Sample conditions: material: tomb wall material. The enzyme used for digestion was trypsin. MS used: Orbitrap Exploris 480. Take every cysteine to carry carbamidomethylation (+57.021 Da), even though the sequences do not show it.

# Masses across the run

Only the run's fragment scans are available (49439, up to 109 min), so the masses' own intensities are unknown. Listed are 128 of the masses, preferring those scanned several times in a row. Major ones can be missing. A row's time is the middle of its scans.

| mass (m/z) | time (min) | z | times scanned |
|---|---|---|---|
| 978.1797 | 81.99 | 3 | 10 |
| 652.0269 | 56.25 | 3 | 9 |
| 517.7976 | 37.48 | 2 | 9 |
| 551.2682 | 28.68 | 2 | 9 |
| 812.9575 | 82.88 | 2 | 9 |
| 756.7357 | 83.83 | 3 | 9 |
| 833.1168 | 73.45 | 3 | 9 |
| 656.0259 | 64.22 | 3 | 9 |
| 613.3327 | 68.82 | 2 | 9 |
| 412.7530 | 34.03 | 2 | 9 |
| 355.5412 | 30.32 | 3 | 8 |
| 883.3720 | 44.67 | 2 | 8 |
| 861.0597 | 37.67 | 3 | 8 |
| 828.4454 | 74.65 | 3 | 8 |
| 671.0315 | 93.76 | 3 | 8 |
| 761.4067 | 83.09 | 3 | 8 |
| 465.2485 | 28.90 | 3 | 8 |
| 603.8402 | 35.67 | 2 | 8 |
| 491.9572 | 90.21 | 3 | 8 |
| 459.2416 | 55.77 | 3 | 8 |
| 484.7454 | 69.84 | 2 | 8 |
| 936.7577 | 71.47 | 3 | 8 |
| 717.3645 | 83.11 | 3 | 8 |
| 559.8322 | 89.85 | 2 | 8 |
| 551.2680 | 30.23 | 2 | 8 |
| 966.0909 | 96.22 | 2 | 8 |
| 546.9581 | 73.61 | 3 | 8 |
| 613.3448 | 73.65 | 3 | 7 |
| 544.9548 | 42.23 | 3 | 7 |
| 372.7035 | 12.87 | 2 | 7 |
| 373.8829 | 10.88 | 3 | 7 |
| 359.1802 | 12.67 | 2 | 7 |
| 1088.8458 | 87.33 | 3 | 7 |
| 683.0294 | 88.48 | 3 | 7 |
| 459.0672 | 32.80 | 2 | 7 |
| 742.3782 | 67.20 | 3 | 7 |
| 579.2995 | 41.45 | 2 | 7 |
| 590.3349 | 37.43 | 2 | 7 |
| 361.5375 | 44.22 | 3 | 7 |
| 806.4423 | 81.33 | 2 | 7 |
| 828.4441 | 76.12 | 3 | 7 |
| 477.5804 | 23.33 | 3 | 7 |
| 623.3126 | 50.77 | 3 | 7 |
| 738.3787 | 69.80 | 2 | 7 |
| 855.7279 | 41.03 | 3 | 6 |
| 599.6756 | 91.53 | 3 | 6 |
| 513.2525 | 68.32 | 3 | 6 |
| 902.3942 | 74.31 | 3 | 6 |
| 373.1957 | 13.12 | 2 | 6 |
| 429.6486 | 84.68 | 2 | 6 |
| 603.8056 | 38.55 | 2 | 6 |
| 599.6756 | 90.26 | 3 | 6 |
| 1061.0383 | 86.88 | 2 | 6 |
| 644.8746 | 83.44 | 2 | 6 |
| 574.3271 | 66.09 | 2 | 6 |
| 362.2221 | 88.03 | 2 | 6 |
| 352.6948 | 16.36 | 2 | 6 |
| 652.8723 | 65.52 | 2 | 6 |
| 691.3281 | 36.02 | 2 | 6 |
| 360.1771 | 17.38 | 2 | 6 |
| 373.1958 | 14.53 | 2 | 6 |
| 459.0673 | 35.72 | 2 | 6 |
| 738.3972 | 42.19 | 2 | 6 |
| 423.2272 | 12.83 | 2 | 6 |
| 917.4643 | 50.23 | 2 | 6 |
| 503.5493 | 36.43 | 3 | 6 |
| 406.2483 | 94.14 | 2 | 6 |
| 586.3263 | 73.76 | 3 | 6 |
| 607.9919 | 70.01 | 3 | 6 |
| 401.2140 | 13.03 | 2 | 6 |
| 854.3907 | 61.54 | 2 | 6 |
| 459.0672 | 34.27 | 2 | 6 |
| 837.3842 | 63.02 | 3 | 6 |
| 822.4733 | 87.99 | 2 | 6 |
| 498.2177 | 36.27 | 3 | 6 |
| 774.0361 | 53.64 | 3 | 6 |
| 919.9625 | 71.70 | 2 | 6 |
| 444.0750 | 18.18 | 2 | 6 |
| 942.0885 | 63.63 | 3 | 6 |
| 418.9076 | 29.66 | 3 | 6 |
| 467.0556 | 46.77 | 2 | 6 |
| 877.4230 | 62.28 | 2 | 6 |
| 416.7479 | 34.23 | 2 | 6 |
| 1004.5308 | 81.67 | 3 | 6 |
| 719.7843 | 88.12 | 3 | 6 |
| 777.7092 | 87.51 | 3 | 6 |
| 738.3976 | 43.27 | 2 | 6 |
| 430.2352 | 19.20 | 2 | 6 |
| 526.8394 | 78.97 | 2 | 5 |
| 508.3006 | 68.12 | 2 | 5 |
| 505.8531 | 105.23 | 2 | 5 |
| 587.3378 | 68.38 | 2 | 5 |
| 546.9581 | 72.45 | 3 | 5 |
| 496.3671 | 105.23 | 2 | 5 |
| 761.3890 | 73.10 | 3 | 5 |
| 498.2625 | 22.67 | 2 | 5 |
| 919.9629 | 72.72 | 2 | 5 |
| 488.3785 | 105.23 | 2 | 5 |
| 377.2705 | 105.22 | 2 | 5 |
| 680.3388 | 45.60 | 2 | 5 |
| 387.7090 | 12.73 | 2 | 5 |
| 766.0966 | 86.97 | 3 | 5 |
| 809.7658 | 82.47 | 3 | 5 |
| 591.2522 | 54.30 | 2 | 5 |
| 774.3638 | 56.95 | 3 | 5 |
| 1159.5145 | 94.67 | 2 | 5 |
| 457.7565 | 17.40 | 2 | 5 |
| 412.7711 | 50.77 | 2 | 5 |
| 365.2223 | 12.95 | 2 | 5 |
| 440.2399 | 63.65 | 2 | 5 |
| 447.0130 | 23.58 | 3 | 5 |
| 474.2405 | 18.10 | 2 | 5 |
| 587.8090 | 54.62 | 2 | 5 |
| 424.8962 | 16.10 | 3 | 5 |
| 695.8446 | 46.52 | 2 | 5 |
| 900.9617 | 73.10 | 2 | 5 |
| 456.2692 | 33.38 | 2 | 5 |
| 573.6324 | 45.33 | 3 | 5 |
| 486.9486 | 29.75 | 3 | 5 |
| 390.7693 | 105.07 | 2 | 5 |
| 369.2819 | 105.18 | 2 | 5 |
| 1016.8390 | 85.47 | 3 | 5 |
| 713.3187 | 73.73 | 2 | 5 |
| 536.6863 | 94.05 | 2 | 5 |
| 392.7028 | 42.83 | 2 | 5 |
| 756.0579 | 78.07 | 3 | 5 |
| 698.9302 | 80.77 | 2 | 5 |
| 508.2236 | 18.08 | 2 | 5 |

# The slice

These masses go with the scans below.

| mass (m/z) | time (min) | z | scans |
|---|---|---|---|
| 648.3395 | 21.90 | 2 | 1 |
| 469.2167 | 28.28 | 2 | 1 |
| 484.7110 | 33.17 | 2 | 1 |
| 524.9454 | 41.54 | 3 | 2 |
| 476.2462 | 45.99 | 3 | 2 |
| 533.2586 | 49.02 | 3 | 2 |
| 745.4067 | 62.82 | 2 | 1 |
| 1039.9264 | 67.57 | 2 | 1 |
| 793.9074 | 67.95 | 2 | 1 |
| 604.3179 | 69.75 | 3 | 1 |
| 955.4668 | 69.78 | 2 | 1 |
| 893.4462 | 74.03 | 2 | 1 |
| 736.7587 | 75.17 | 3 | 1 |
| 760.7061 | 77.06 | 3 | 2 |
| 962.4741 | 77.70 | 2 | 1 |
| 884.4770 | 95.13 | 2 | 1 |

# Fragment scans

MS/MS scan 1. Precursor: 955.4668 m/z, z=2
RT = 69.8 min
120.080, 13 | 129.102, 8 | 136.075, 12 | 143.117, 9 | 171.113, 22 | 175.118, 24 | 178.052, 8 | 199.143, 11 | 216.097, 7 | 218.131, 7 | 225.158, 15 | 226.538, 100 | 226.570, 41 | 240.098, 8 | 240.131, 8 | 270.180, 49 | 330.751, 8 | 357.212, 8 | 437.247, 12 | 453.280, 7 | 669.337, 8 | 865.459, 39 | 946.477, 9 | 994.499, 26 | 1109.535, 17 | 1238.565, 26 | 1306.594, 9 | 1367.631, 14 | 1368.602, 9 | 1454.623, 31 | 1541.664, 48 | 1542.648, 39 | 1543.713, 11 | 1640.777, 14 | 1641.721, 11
Peak assignments: [(175.118, "y1 +R"), (437.247, "y3 +YV"), (669.337, "y5 +TM"), (865.459, "y7 +PV"), (994.499, "y8 +E"), (1109.535, "y9 +D"), (1238.565, "y10 +E"), (1367.631, "y11 +E"), (1454.623, "y12 +S"), (1541.664, "y13 +S"), (171.113, "b2 +GL"), (270.180, "b3 +V"), (143.117, "a2"), (199.143, "internal VV"), (136.075, "Imm-Y")]
Plausible peptides:
1) GLVVSSEEDEPVTMYVR (99%)

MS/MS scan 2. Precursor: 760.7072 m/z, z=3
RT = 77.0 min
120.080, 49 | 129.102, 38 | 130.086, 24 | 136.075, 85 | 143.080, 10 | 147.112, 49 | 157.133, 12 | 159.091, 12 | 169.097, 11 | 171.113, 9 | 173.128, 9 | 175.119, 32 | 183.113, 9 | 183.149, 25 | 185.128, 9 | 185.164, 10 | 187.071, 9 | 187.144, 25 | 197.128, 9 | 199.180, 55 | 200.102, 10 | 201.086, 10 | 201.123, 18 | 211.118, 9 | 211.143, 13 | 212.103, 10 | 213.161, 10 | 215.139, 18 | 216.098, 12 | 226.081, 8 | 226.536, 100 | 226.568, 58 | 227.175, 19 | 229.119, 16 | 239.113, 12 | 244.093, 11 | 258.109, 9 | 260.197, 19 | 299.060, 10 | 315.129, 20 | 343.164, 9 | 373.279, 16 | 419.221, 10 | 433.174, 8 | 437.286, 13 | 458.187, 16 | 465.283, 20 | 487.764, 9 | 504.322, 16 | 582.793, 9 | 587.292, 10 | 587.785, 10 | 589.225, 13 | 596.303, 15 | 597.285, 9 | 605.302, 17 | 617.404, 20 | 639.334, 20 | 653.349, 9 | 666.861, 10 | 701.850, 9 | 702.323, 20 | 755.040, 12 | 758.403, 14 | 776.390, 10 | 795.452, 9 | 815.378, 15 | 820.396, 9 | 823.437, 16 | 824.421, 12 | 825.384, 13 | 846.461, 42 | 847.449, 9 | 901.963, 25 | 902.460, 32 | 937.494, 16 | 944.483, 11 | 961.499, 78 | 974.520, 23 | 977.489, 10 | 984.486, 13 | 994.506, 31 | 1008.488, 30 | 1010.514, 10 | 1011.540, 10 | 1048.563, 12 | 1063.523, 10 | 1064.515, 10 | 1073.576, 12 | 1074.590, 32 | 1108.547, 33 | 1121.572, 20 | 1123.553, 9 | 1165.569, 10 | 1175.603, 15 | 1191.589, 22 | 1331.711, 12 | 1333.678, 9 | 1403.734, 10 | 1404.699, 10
Peak assignments: [(147.112, "y1 +K"), (419.221, "y5"), (974.520, "y10"), (487.764, "y10²⁺"), (1073.576, "y11 +V"), (701.850, "y14²⁺ +AEE"), (758.403, "y15²⁺ +L"), (901.963, "y18²⁺ +GET"), (244.093, "b2 +QD"), (315.129, "b3 +A"), (129.102, "y1-H2O"), (130.086, "y1-NH3"), (1010.514, "y20-NH3²⁺"), (226.081, "b2-H2O"), (216.098, "a2"), (755.040, "prec-NH3³⁺"), (136.075, "Imm-Y"), (902.460, "y18²⁺ iso1")]
Plausible peptides:
1) QDAYGETLAEEVKANLEGAGSK (90%)

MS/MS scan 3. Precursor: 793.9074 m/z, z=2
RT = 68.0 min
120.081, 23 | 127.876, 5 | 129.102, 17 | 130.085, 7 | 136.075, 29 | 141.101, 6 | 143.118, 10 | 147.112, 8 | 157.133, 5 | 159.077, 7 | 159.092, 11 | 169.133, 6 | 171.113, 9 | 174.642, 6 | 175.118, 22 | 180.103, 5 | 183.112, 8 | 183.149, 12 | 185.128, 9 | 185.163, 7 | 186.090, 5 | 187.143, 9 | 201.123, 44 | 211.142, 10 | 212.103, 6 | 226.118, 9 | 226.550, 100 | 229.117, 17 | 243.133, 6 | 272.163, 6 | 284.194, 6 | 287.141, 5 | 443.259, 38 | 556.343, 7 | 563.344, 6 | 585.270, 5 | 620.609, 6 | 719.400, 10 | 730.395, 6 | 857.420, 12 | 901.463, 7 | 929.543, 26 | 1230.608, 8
Peak assignments: [(147.112, "y1 +K"), (443.259, "y4 +PQA"), (556.343, "y5 +L"), (719.400, "y6 +Y"), (929.543, "y8 +PL"), (229.117, "b2 +DI"), (129.102, "y1-H2O"), (130.085, "y1-NH3"), (201.123, "a2"), (136.075, "Imm-Y")]
Plausible peptides:
1) DIEGENPLYLPQAK (90%)

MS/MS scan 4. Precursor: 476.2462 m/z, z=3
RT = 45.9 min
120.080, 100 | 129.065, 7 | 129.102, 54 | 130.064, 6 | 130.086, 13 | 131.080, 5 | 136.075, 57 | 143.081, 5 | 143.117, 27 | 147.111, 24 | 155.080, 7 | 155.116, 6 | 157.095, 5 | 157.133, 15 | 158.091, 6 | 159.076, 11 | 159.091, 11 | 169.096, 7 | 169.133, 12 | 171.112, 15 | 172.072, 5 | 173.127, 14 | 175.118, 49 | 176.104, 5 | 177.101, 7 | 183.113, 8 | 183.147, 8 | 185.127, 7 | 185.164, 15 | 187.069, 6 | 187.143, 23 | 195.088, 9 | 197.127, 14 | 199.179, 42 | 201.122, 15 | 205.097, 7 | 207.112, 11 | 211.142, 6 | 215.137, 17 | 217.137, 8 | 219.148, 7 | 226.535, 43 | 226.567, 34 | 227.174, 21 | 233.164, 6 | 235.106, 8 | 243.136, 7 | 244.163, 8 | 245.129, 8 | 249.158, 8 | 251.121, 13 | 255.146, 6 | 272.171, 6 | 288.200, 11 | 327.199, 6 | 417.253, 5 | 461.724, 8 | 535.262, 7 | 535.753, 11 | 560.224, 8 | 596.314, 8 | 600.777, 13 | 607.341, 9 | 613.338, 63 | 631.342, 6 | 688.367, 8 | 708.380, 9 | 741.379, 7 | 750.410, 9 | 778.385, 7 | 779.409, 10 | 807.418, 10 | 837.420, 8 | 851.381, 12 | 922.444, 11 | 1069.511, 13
Peak assignments: [(175.118, "y1 +R"), (613.338, "y5"), (807.418, "y7 +GH"), (922.444, "y8 +D"), (461.724, "y8²⁺"), (1069.511, "y9 +F"), (535.262, "y9²⁺"), (600.777, "y10²⁺ +M"), (227.174, "b2 +IL"), (158.091, "y1-NH3"), (596.314, "y5-NH3"), (199.179, "a2"), (120.080, "Imm-F")]
Plausible peptides:
1) ILMFDGHPNVQR (99%)

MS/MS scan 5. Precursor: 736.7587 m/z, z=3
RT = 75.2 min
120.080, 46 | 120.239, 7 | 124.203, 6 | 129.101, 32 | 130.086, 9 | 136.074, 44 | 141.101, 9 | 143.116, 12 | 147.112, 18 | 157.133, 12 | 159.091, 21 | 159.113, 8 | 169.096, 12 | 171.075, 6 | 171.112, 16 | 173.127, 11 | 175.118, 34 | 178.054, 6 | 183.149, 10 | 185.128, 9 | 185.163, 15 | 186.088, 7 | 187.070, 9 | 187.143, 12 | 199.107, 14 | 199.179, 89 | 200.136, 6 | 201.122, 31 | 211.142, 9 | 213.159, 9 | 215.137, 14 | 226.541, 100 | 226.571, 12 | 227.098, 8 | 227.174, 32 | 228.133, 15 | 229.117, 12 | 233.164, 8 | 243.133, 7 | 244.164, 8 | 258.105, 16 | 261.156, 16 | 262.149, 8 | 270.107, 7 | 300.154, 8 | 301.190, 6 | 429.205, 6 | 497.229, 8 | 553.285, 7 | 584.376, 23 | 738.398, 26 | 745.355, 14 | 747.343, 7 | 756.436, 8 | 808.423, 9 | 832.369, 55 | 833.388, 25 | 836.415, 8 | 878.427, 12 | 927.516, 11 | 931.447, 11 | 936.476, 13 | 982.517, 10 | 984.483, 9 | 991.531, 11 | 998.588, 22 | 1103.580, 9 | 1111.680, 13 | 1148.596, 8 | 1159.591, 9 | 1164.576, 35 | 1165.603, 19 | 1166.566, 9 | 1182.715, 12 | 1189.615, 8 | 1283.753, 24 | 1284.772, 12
Peak assignments: [(147.112, "y1 +K"), (261.156, "y2 +N"), (244.164, "y4²⁺ +LI"), (584.376, "y5 +P"), (998.588, "y9"), (1111.680, "y10 +I"), (1182.715, "y11 +A"), (1283.753, "y12 +T"), (756.436, "y14²⁺ +DL"), (991.531, "y19²⁺"), (227.174, "b2 +LI"), (129.101, "y1-H2O"), (130.086, "y1-NH3"), (199.179, "a2"), (228.133, "internal GAV"), (258.105, "internal EGA"), (300.154, "internal IEG")]
Plausible peptides:
1) LIEGAVNDLTAITGQKPLINK (99%)

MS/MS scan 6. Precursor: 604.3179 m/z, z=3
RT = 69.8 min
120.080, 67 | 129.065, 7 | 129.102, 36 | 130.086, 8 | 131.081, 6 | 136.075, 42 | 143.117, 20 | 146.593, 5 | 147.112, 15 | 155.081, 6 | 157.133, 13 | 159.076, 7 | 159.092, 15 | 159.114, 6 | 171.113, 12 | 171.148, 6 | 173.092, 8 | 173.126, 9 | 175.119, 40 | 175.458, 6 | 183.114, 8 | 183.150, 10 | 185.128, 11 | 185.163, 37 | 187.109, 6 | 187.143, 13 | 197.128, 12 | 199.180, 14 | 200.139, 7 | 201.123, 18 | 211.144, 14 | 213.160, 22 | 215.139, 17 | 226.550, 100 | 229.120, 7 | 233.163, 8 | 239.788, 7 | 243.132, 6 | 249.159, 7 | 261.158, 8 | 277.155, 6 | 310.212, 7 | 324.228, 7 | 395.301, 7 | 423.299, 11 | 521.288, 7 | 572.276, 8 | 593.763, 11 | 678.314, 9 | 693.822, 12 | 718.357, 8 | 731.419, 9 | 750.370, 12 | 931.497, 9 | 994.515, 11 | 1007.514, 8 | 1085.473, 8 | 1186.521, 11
Peak assignments: [(175.119, "y1 +R"), (572.276, "y6"), (1085.473, "y11"), (1186.521, "y12 +T"), (593.763, "y12²⁺"), (693.822, "y14²⁺ +SI"), (750.370, "y15²⁺ +L"), (213.160, "b2 +LV"), (185.163, "a2"), (120.080, "Imm-F")]
Plausible peptides:
1) LVVLSITGFGHDGPEGGR (90%)

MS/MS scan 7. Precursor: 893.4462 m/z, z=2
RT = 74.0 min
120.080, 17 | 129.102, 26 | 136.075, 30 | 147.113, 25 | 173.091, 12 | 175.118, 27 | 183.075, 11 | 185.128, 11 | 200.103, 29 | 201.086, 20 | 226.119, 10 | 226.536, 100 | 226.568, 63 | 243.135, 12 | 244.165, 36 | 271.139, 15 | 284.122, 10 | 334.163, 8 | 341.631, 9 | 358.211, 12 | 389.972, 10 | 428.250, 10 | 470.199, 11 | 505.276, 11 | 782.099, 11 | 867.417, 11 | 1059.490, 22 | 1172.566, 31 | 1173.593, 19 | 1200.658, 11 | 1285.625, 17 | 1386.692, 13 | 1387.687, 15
Peak assignments: [(147.113, "y1 +K"), (244.165, "y2 +P"), (358.211, "y3 +N"), (505.276, "y4 +F"), (1059.490, "y8"), (1172.566, "y9 +L"), (1386.692, "y11 +TL"), (201.086, "b2 +EA"), (129.102, "y1-H2O"), (183.075, "b2-H2O"), (173.091, "a2"), (271.139, "internal AAQ"), (120.080, "Imm-F"), (136.075, "Imm-Y"), (1387.687, "y11 iso1")]
Plausible peptides:
1) EAAQTLLNNYYFNPK (99%)

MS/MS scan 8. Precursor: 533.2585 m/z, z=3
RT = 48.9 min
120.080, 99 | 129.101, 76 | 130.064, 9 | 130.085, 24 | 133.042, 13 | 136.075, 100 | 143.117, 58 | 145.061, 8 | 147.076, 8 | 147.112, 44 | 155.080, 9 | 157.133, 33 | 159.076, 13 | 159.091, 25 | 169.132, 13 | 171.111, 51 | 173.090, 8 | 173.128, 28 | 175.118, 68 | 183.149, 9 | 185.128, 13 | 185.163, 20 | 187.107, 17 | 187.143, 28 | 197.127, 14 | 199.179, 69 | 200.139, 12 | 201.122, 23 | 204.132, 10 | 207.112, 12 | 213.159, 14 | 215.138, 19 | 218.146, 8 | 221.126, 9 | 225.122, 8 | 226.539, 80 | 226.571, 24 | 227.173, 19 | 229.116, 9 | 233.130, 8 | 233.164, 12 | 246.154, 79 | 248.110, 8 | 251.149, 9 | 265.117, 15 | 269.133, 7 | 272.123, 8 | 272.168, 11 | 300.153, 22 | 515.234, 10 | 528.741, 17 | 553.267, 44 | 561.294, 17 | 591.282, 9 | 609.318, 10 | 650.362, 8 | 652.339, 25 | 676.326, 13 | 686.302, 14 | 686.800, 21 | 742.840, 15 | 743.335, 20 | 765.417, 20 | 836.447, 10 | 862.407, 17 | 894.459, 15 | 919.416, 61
Peak assignments: [(175.118, "y1 +R"), (246.154, "y2 +A"), (561.294, "y5 +VTD"), (676.326, "y6 +D"), (862.407, "y7 +W"), (919.416, "y8 +G"), (528.741, "y9²⁺ +H"), (686.302, "y12²⁺ +ADE"), (742.840, "y13²⁺ +L"), (227.173, "b2 +IL"), (199.179, "a2"), (300.153, "internal LAD"), (159.091, "Imm-W"), (686.800, "y12²⁺ iso1"), (743.335, "y13²⁺ iso1")]
Plausible peptides:
1) ILADEHGWDVTDAR (99%)

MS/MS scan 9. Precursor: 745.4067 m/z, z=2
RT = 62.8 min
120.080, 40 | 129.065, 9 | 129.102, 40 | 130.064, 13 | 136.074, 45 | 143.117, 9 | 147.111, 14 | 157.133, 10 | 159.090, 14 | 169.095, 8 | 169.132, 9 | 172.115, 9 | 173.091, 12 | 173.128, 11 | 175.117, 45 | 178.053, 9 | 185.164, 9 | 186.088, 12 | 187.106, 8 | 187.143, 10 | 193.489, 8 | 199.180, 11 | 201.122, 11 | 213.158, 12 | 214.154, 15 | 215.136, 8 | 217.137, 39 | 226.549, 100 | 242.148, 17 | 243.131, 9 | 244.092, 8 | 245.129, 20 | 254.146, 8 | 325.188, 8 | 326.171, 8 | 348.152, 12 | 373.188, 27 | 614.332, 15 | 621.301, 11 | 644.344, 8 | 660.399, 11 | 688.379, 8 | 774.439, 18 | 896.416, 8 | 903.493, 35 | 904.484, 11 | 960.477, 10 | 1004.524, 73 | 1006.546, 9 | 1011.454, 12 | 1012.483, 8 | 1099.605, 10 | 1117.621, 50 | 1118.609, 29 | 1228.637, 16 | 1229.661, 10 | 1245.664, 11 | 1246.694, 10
Peak assignments: [(175.117, "y1 +R"), (660.399, "y6"), (774.439, "y7 +N"), (903.493, "y8 +E"), (1004.524, "y9 +T"), (1117.621, "y10 +L"), (1245.664, "y11 +Q"), (245.129, "b2 +ML"), (373.188, "b3 +Q"), (1099.605, "y10-H2O"), (1228.637, "y11-NH3"), (614.332, "y11-H2O²⁺"), (217.137, "a2")]
Plausible peptides:
1) MLQLTENATTIVR (99%)

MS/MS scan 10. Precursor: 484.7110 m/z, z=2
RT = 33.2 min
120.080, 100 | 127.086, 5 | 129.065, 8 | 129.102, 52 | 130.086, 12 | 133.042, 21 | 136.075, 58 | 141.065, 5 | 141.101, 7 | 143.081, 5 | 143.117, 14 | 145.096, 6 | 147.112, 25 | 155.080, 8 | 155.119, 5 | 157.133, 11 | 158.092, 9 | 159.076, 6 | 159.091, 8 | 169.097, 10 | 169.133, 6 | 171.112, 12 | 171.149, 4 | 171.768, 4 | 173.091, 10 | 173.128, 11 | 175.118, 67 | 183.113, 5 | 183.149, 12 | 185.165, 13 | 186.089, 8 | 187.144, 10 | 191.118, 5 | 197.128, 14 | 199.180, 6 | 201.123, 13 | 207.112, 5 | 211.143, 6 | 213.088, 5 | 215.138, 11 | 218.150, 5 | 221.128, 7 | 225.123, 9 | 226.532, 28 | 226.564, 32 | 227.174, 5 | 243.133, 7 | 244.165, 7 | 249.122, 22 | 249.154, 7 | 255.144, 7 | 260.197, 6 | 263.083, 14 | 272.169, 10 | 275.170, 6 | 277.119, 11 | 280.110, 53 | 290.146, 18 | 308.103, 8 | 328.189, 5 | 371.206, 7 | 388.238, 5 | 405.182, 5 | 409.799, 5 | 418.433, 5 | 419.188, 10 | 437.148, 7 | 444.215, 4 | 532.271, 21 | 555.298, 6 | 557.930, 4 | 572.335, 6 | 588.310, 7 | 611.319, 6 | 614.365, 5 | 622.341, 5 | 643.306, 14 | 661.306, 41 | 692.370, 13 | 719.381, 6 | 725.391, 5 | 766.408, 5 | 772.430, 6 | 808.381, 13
Peak assignments: [(175.118, "y1 +R"), (290.146, "y2 +D"), (419.188, "y3 +E"), (532.271, "y4 +I"), (661.306, "y5 +E"), (808.381, "y6 +F"), (308.103, "b2 +CF"), (437.148, "b3 +E"), (158.092, "y1-NH3"), (643.306, "y5-H2O"), (133.042, "a1"), (280.110, "a2"), (120.080, "Imm-F")]
Plausible peptides:
1) CFEIEDR (95%)
2) CFEVEER (5%)
More than one sequence is compatible with the scan.

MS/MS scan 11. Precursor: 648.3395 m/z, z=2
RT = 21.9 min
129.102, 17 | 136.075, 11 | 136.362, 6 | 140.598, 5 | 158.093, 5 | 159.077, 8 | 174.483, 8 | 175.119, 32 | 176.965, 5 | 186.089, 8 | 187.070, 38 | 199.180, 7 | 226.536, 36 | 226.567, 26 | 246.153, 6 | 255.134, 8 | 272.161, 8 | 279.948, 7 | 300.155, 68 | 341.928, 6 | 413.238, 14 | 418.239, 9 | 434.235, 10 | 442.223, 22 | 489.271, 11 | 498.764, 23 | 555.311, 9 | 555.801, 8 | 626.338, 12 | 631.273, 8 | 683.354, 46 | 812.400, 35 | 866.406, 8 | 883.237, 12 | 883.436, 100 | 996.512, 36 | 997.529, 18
Peak assignments: [(175.119, "y1 +R"), (246.153, "y2 +A"), (418.239, "y4 +TA"), (489.271, "y5 +A"), (626.338, "y6 +H"), (683.354, "y7 +G"), (812.400, "y8 +E"), (883.436, "y9 +A"), (442.223, "y9²⁺"), (996.512, "y10 +I"), (498.764, "y10²⁺"), (555.311, "y11²⁺ +L"), (187.070, "b2 +DA"), (300.155, "b3 +L"), (413.238, "b4 +I"), (158.093, "y1-NH3"), (866.406, "y9-NH3"), (159.077, "a2"), (272.161, "a3")]
Plausible peptides:
1) DALIAEGHATAAR (99%)

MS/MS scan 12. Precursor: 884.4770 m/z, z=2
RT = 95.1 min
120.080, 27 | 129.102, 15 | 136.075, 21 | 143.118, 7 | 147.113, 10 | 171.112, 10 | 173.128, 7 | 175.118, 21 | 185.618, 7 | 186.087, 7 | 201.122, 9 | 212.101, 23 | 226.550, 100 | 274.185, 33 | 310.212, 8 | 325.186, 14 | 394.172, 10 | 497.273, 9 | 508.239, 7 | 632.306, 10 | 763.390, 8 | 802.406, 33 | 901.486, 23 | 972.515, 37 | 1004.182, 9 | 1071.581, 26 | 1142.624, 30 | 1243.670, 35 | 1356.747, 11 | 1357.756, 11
Peak assignments: [(175.118, "y1 +R"), (274.185, "y2 +V"), (632.306, "y5 +GWD"), (802.406, "y7 +GL"), (901.486, "y8 +V"), (972.515, "y9 +A"), (1071.581, "y10 +V"), (1142.624, "y11 +A"), (1243.670, "y12 +T"), (1356.747, "y13 +L"), (394.172, "b4-H2O"), (508.239, "b5-NH3"), (171.112, "internal AV"), (1357.756, "y13 iso1")]
Plausible peptides:
1) QAPN(deam)LTAVAVGLGWDVR (55%)
2) Q(deam)APNLTAVAVGLGWDVR (25%)
3) QAPNLTAVAVGLGWDVR picked at isotope +1 (10%)
A deamidated peptide is hard to tell from a heavier isotope of the unmodified one.

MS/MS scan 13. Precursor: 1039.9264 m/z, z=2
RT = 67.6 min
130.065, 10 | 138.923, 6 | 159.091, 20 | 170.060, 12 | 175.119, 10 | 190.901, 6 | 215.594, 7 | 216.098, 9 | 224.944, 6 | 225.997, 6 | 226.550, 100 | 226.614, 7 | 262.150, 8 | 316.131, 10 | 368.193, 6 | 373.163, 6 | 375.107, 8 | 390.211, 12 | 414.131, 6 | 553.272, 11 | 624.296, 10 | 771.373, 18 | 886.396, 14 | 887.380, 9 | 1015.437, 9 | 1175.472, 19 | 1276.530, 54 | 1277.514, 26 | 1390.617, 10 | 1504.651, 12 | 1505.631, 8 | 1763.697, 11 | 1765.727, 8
Peak assignments: [(175.119, "y1 +R"), (262.150, "y2 +S"), (390.211, "y4 +GA"), (553.272, "y5 +Y"), (771.373, "y7 +FA"), (886.396, "y8 +D"), (1015.437, "y9 +E"), (1175.472, "y10 +C"), (1276.530, "y11 +T"), (1504.651, "y13 +DI"), (1763.697, "y16 +DGS"), (316.131, "b2 +WE"), (216.098, "internal GAS"), (159.091, "Imm-W")]
Plausible peptides:
1) WEDGSDITCEDFAYGASR (99%)

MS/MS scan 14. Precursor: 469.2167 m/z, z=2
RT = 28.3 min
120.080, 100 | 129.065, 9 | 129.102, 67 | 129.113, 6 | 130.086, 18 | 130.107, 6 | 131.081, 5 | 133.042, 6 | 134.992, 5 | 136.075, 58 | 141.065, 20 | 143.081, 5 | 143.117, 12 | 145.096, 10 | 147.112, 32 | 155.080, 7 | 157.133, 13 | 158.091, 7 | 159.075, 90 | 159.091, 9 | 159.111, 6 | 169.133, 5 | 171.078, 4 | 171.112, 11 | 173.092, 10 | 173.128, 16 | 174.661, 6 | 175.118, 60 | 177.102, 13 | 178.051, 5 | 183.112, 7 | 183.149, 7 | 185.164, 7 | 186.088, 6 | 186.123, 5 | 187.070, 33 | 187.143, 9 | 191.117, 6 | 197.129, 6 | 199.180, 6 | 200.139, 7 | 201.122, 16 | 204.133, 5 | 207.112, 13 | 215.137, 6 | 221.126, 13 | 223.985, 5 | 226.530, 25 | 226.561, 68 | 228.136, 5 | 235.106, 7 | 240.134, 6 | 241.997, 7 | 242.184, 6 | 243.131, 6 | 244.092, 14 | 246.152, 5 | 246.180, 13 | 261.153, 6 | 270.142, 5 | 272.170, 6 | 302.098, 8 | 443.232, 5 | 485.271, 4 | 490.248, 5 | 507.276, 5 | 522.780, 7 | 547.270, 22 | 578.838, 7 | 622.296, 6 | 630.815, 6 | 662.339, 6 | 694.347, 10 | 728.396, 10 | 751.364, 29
Peak assignments: [(147.112, "y1 +K"), (246.180, "y2 +V"), (490.248, "y4 +DE"), (547.270, "y5 +G"), (694.347, "y6 +F"), (751.364, "y7 +G"), (187.070, "b2 +DA"), (244.092, "b3 +G"), (129.102, "y1-H2O"), (130.086, "y1-NH3"), (159.075, "a2"), (302.098, "internal GDE"), (120.080, "Imm-F"), (130.107, "y1-H2O iso1")]
Plausible peptides:
1) DAGFGDEVK (99%)

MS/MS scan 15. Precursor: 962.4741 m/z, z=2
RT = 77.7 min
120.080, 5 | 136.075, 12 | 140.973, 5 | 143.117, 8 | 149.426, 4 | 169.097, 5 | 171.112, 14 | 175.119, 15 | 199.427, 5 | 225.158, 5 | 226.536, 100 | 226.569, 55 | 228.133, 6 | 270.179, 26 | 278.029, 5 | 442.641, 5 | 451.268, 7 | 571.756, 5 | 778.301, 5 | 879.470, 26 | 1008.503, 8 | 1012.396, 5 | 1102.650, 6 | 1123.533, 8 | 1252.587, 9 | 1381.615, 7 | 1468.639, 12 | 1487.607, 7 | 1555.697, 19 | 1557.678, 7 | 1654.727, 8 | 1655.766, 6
Peak assignments: [(451.268, "y3 +YVR(me)"), (879.470, "y7"), (1008.503, "y8 +E"), (1123.533, "y9 +D"), (1252.587, "y10 +E"), (1381.615, "y11 +E"), (1468.639, "y12 +S"), (1555.697, "y13 +S"), (1654.727, "y14 +V"), (171.112, "b2 +GL"), (270.179, "b3 +V"), (143.117, "a2"), (136.075, "Imm-Y")]
Plausible peptides:
1) GLVVSSEEDEPVTMYVR(me) (20%)
2) GLVVSSEEDE(me)PVTMYVR (10%)
The fragments leave the site open.

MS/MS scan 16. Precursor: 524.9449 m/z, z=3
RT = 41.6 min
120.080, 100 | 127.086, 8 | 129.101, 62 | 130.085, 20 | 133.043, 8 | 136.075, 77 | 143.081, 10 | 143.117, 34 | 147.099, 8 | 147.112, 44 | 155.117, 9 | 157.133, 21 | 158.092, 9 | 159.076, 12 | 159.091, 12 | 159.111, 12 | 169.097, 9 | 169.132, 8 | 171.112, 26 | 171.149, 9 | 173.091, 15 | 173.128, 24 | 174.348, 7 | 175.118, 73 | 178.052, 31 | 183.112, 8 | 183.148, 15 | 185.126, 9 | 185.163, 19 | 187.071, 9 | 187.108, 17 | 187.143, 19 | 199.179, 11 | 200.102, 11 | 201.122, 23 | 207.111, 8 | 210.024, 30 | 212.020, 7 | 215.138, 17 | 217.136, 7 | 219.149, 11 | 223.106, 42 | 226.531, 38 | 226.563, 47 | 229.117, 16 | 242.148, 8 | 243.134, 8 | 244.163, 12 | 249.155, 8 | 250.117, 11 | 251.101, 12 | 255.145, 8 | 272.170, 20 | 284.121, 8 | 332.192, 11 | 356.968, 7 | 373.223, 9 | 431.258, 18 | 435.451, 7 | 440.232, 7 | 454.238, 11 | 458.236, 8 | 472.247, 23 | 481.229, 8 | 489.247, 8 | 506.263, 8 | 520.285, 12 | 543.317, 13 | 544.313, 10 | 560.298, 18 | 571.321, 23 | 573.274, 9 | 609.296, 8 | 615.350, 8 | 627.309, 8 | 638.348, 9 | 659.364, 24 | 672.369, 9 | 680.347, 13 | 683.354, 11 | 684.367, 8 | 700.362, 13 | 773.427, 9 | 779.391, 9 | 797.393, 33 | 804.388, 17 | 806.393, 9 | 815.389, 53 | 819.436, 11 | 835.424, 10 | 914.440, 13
Peak assignments: [(147.112, "y1 +K"), (332.192, "y3 +GQ"), (431.258, "y4 +V"), (560.298, "y5 +E"), (659.364, "y6 +V"), (472.247, "b4"), (571.321, "b5 +V"), (700.362, "b6 +E"), (815.389, "b7 +D"), (914.440, "b8 +V"), (129.101, "y1-H2O"), (130.085, "y1-NH3"), (120.080, "b2-NH3²⁺"), (454.238, "b4-H2O"), (797.393, "b7-H2O"), (543.317, "a5")]
Plausible peptides:
1) RVESVEDVVEVGQK (99%)

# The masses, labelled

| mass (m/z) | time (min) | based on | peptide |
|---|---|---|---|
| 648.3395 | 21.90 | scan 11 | DALIAEGHATAAR |
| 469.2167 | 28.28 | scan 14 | DAGFGDEVK |
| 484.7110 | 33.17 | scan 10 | CFEIEDR |
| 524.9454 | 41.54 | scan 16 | RVESVEDVVEVGQK |
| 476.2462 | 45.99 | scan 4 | ILMFDGHPNVQR |
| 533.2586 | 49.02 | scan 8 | ILADEHGWDVTDAR |
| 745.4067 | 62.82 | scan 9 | MLQLTENATTIVR |
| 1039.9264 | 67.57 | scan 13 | WEDGSDITCEDFAYGASR |
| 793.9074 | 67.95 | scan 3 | DIEGENPLYLPQAK |
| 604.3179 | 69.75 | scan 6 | LVVLSITGFGHDGPEGGR |
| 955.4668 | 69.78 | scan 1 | GLVVSSEEDEPVTMYVR |
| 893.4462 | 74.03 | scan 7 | EAAQTLLNNYYFNPK |
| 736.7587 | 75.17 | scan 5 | LIEGAVNDLTAITGQKPLINK |
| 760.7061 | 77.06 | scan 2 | QDAYGETLAEEVKANLEGAGSK |
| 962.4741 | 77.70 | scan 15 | GLVVSSEEDEPVTMYVR(me) (only a guess) |
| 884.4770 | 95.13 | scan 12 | QAPN(deam)LTAVAVGLGWDVR (uncertain) |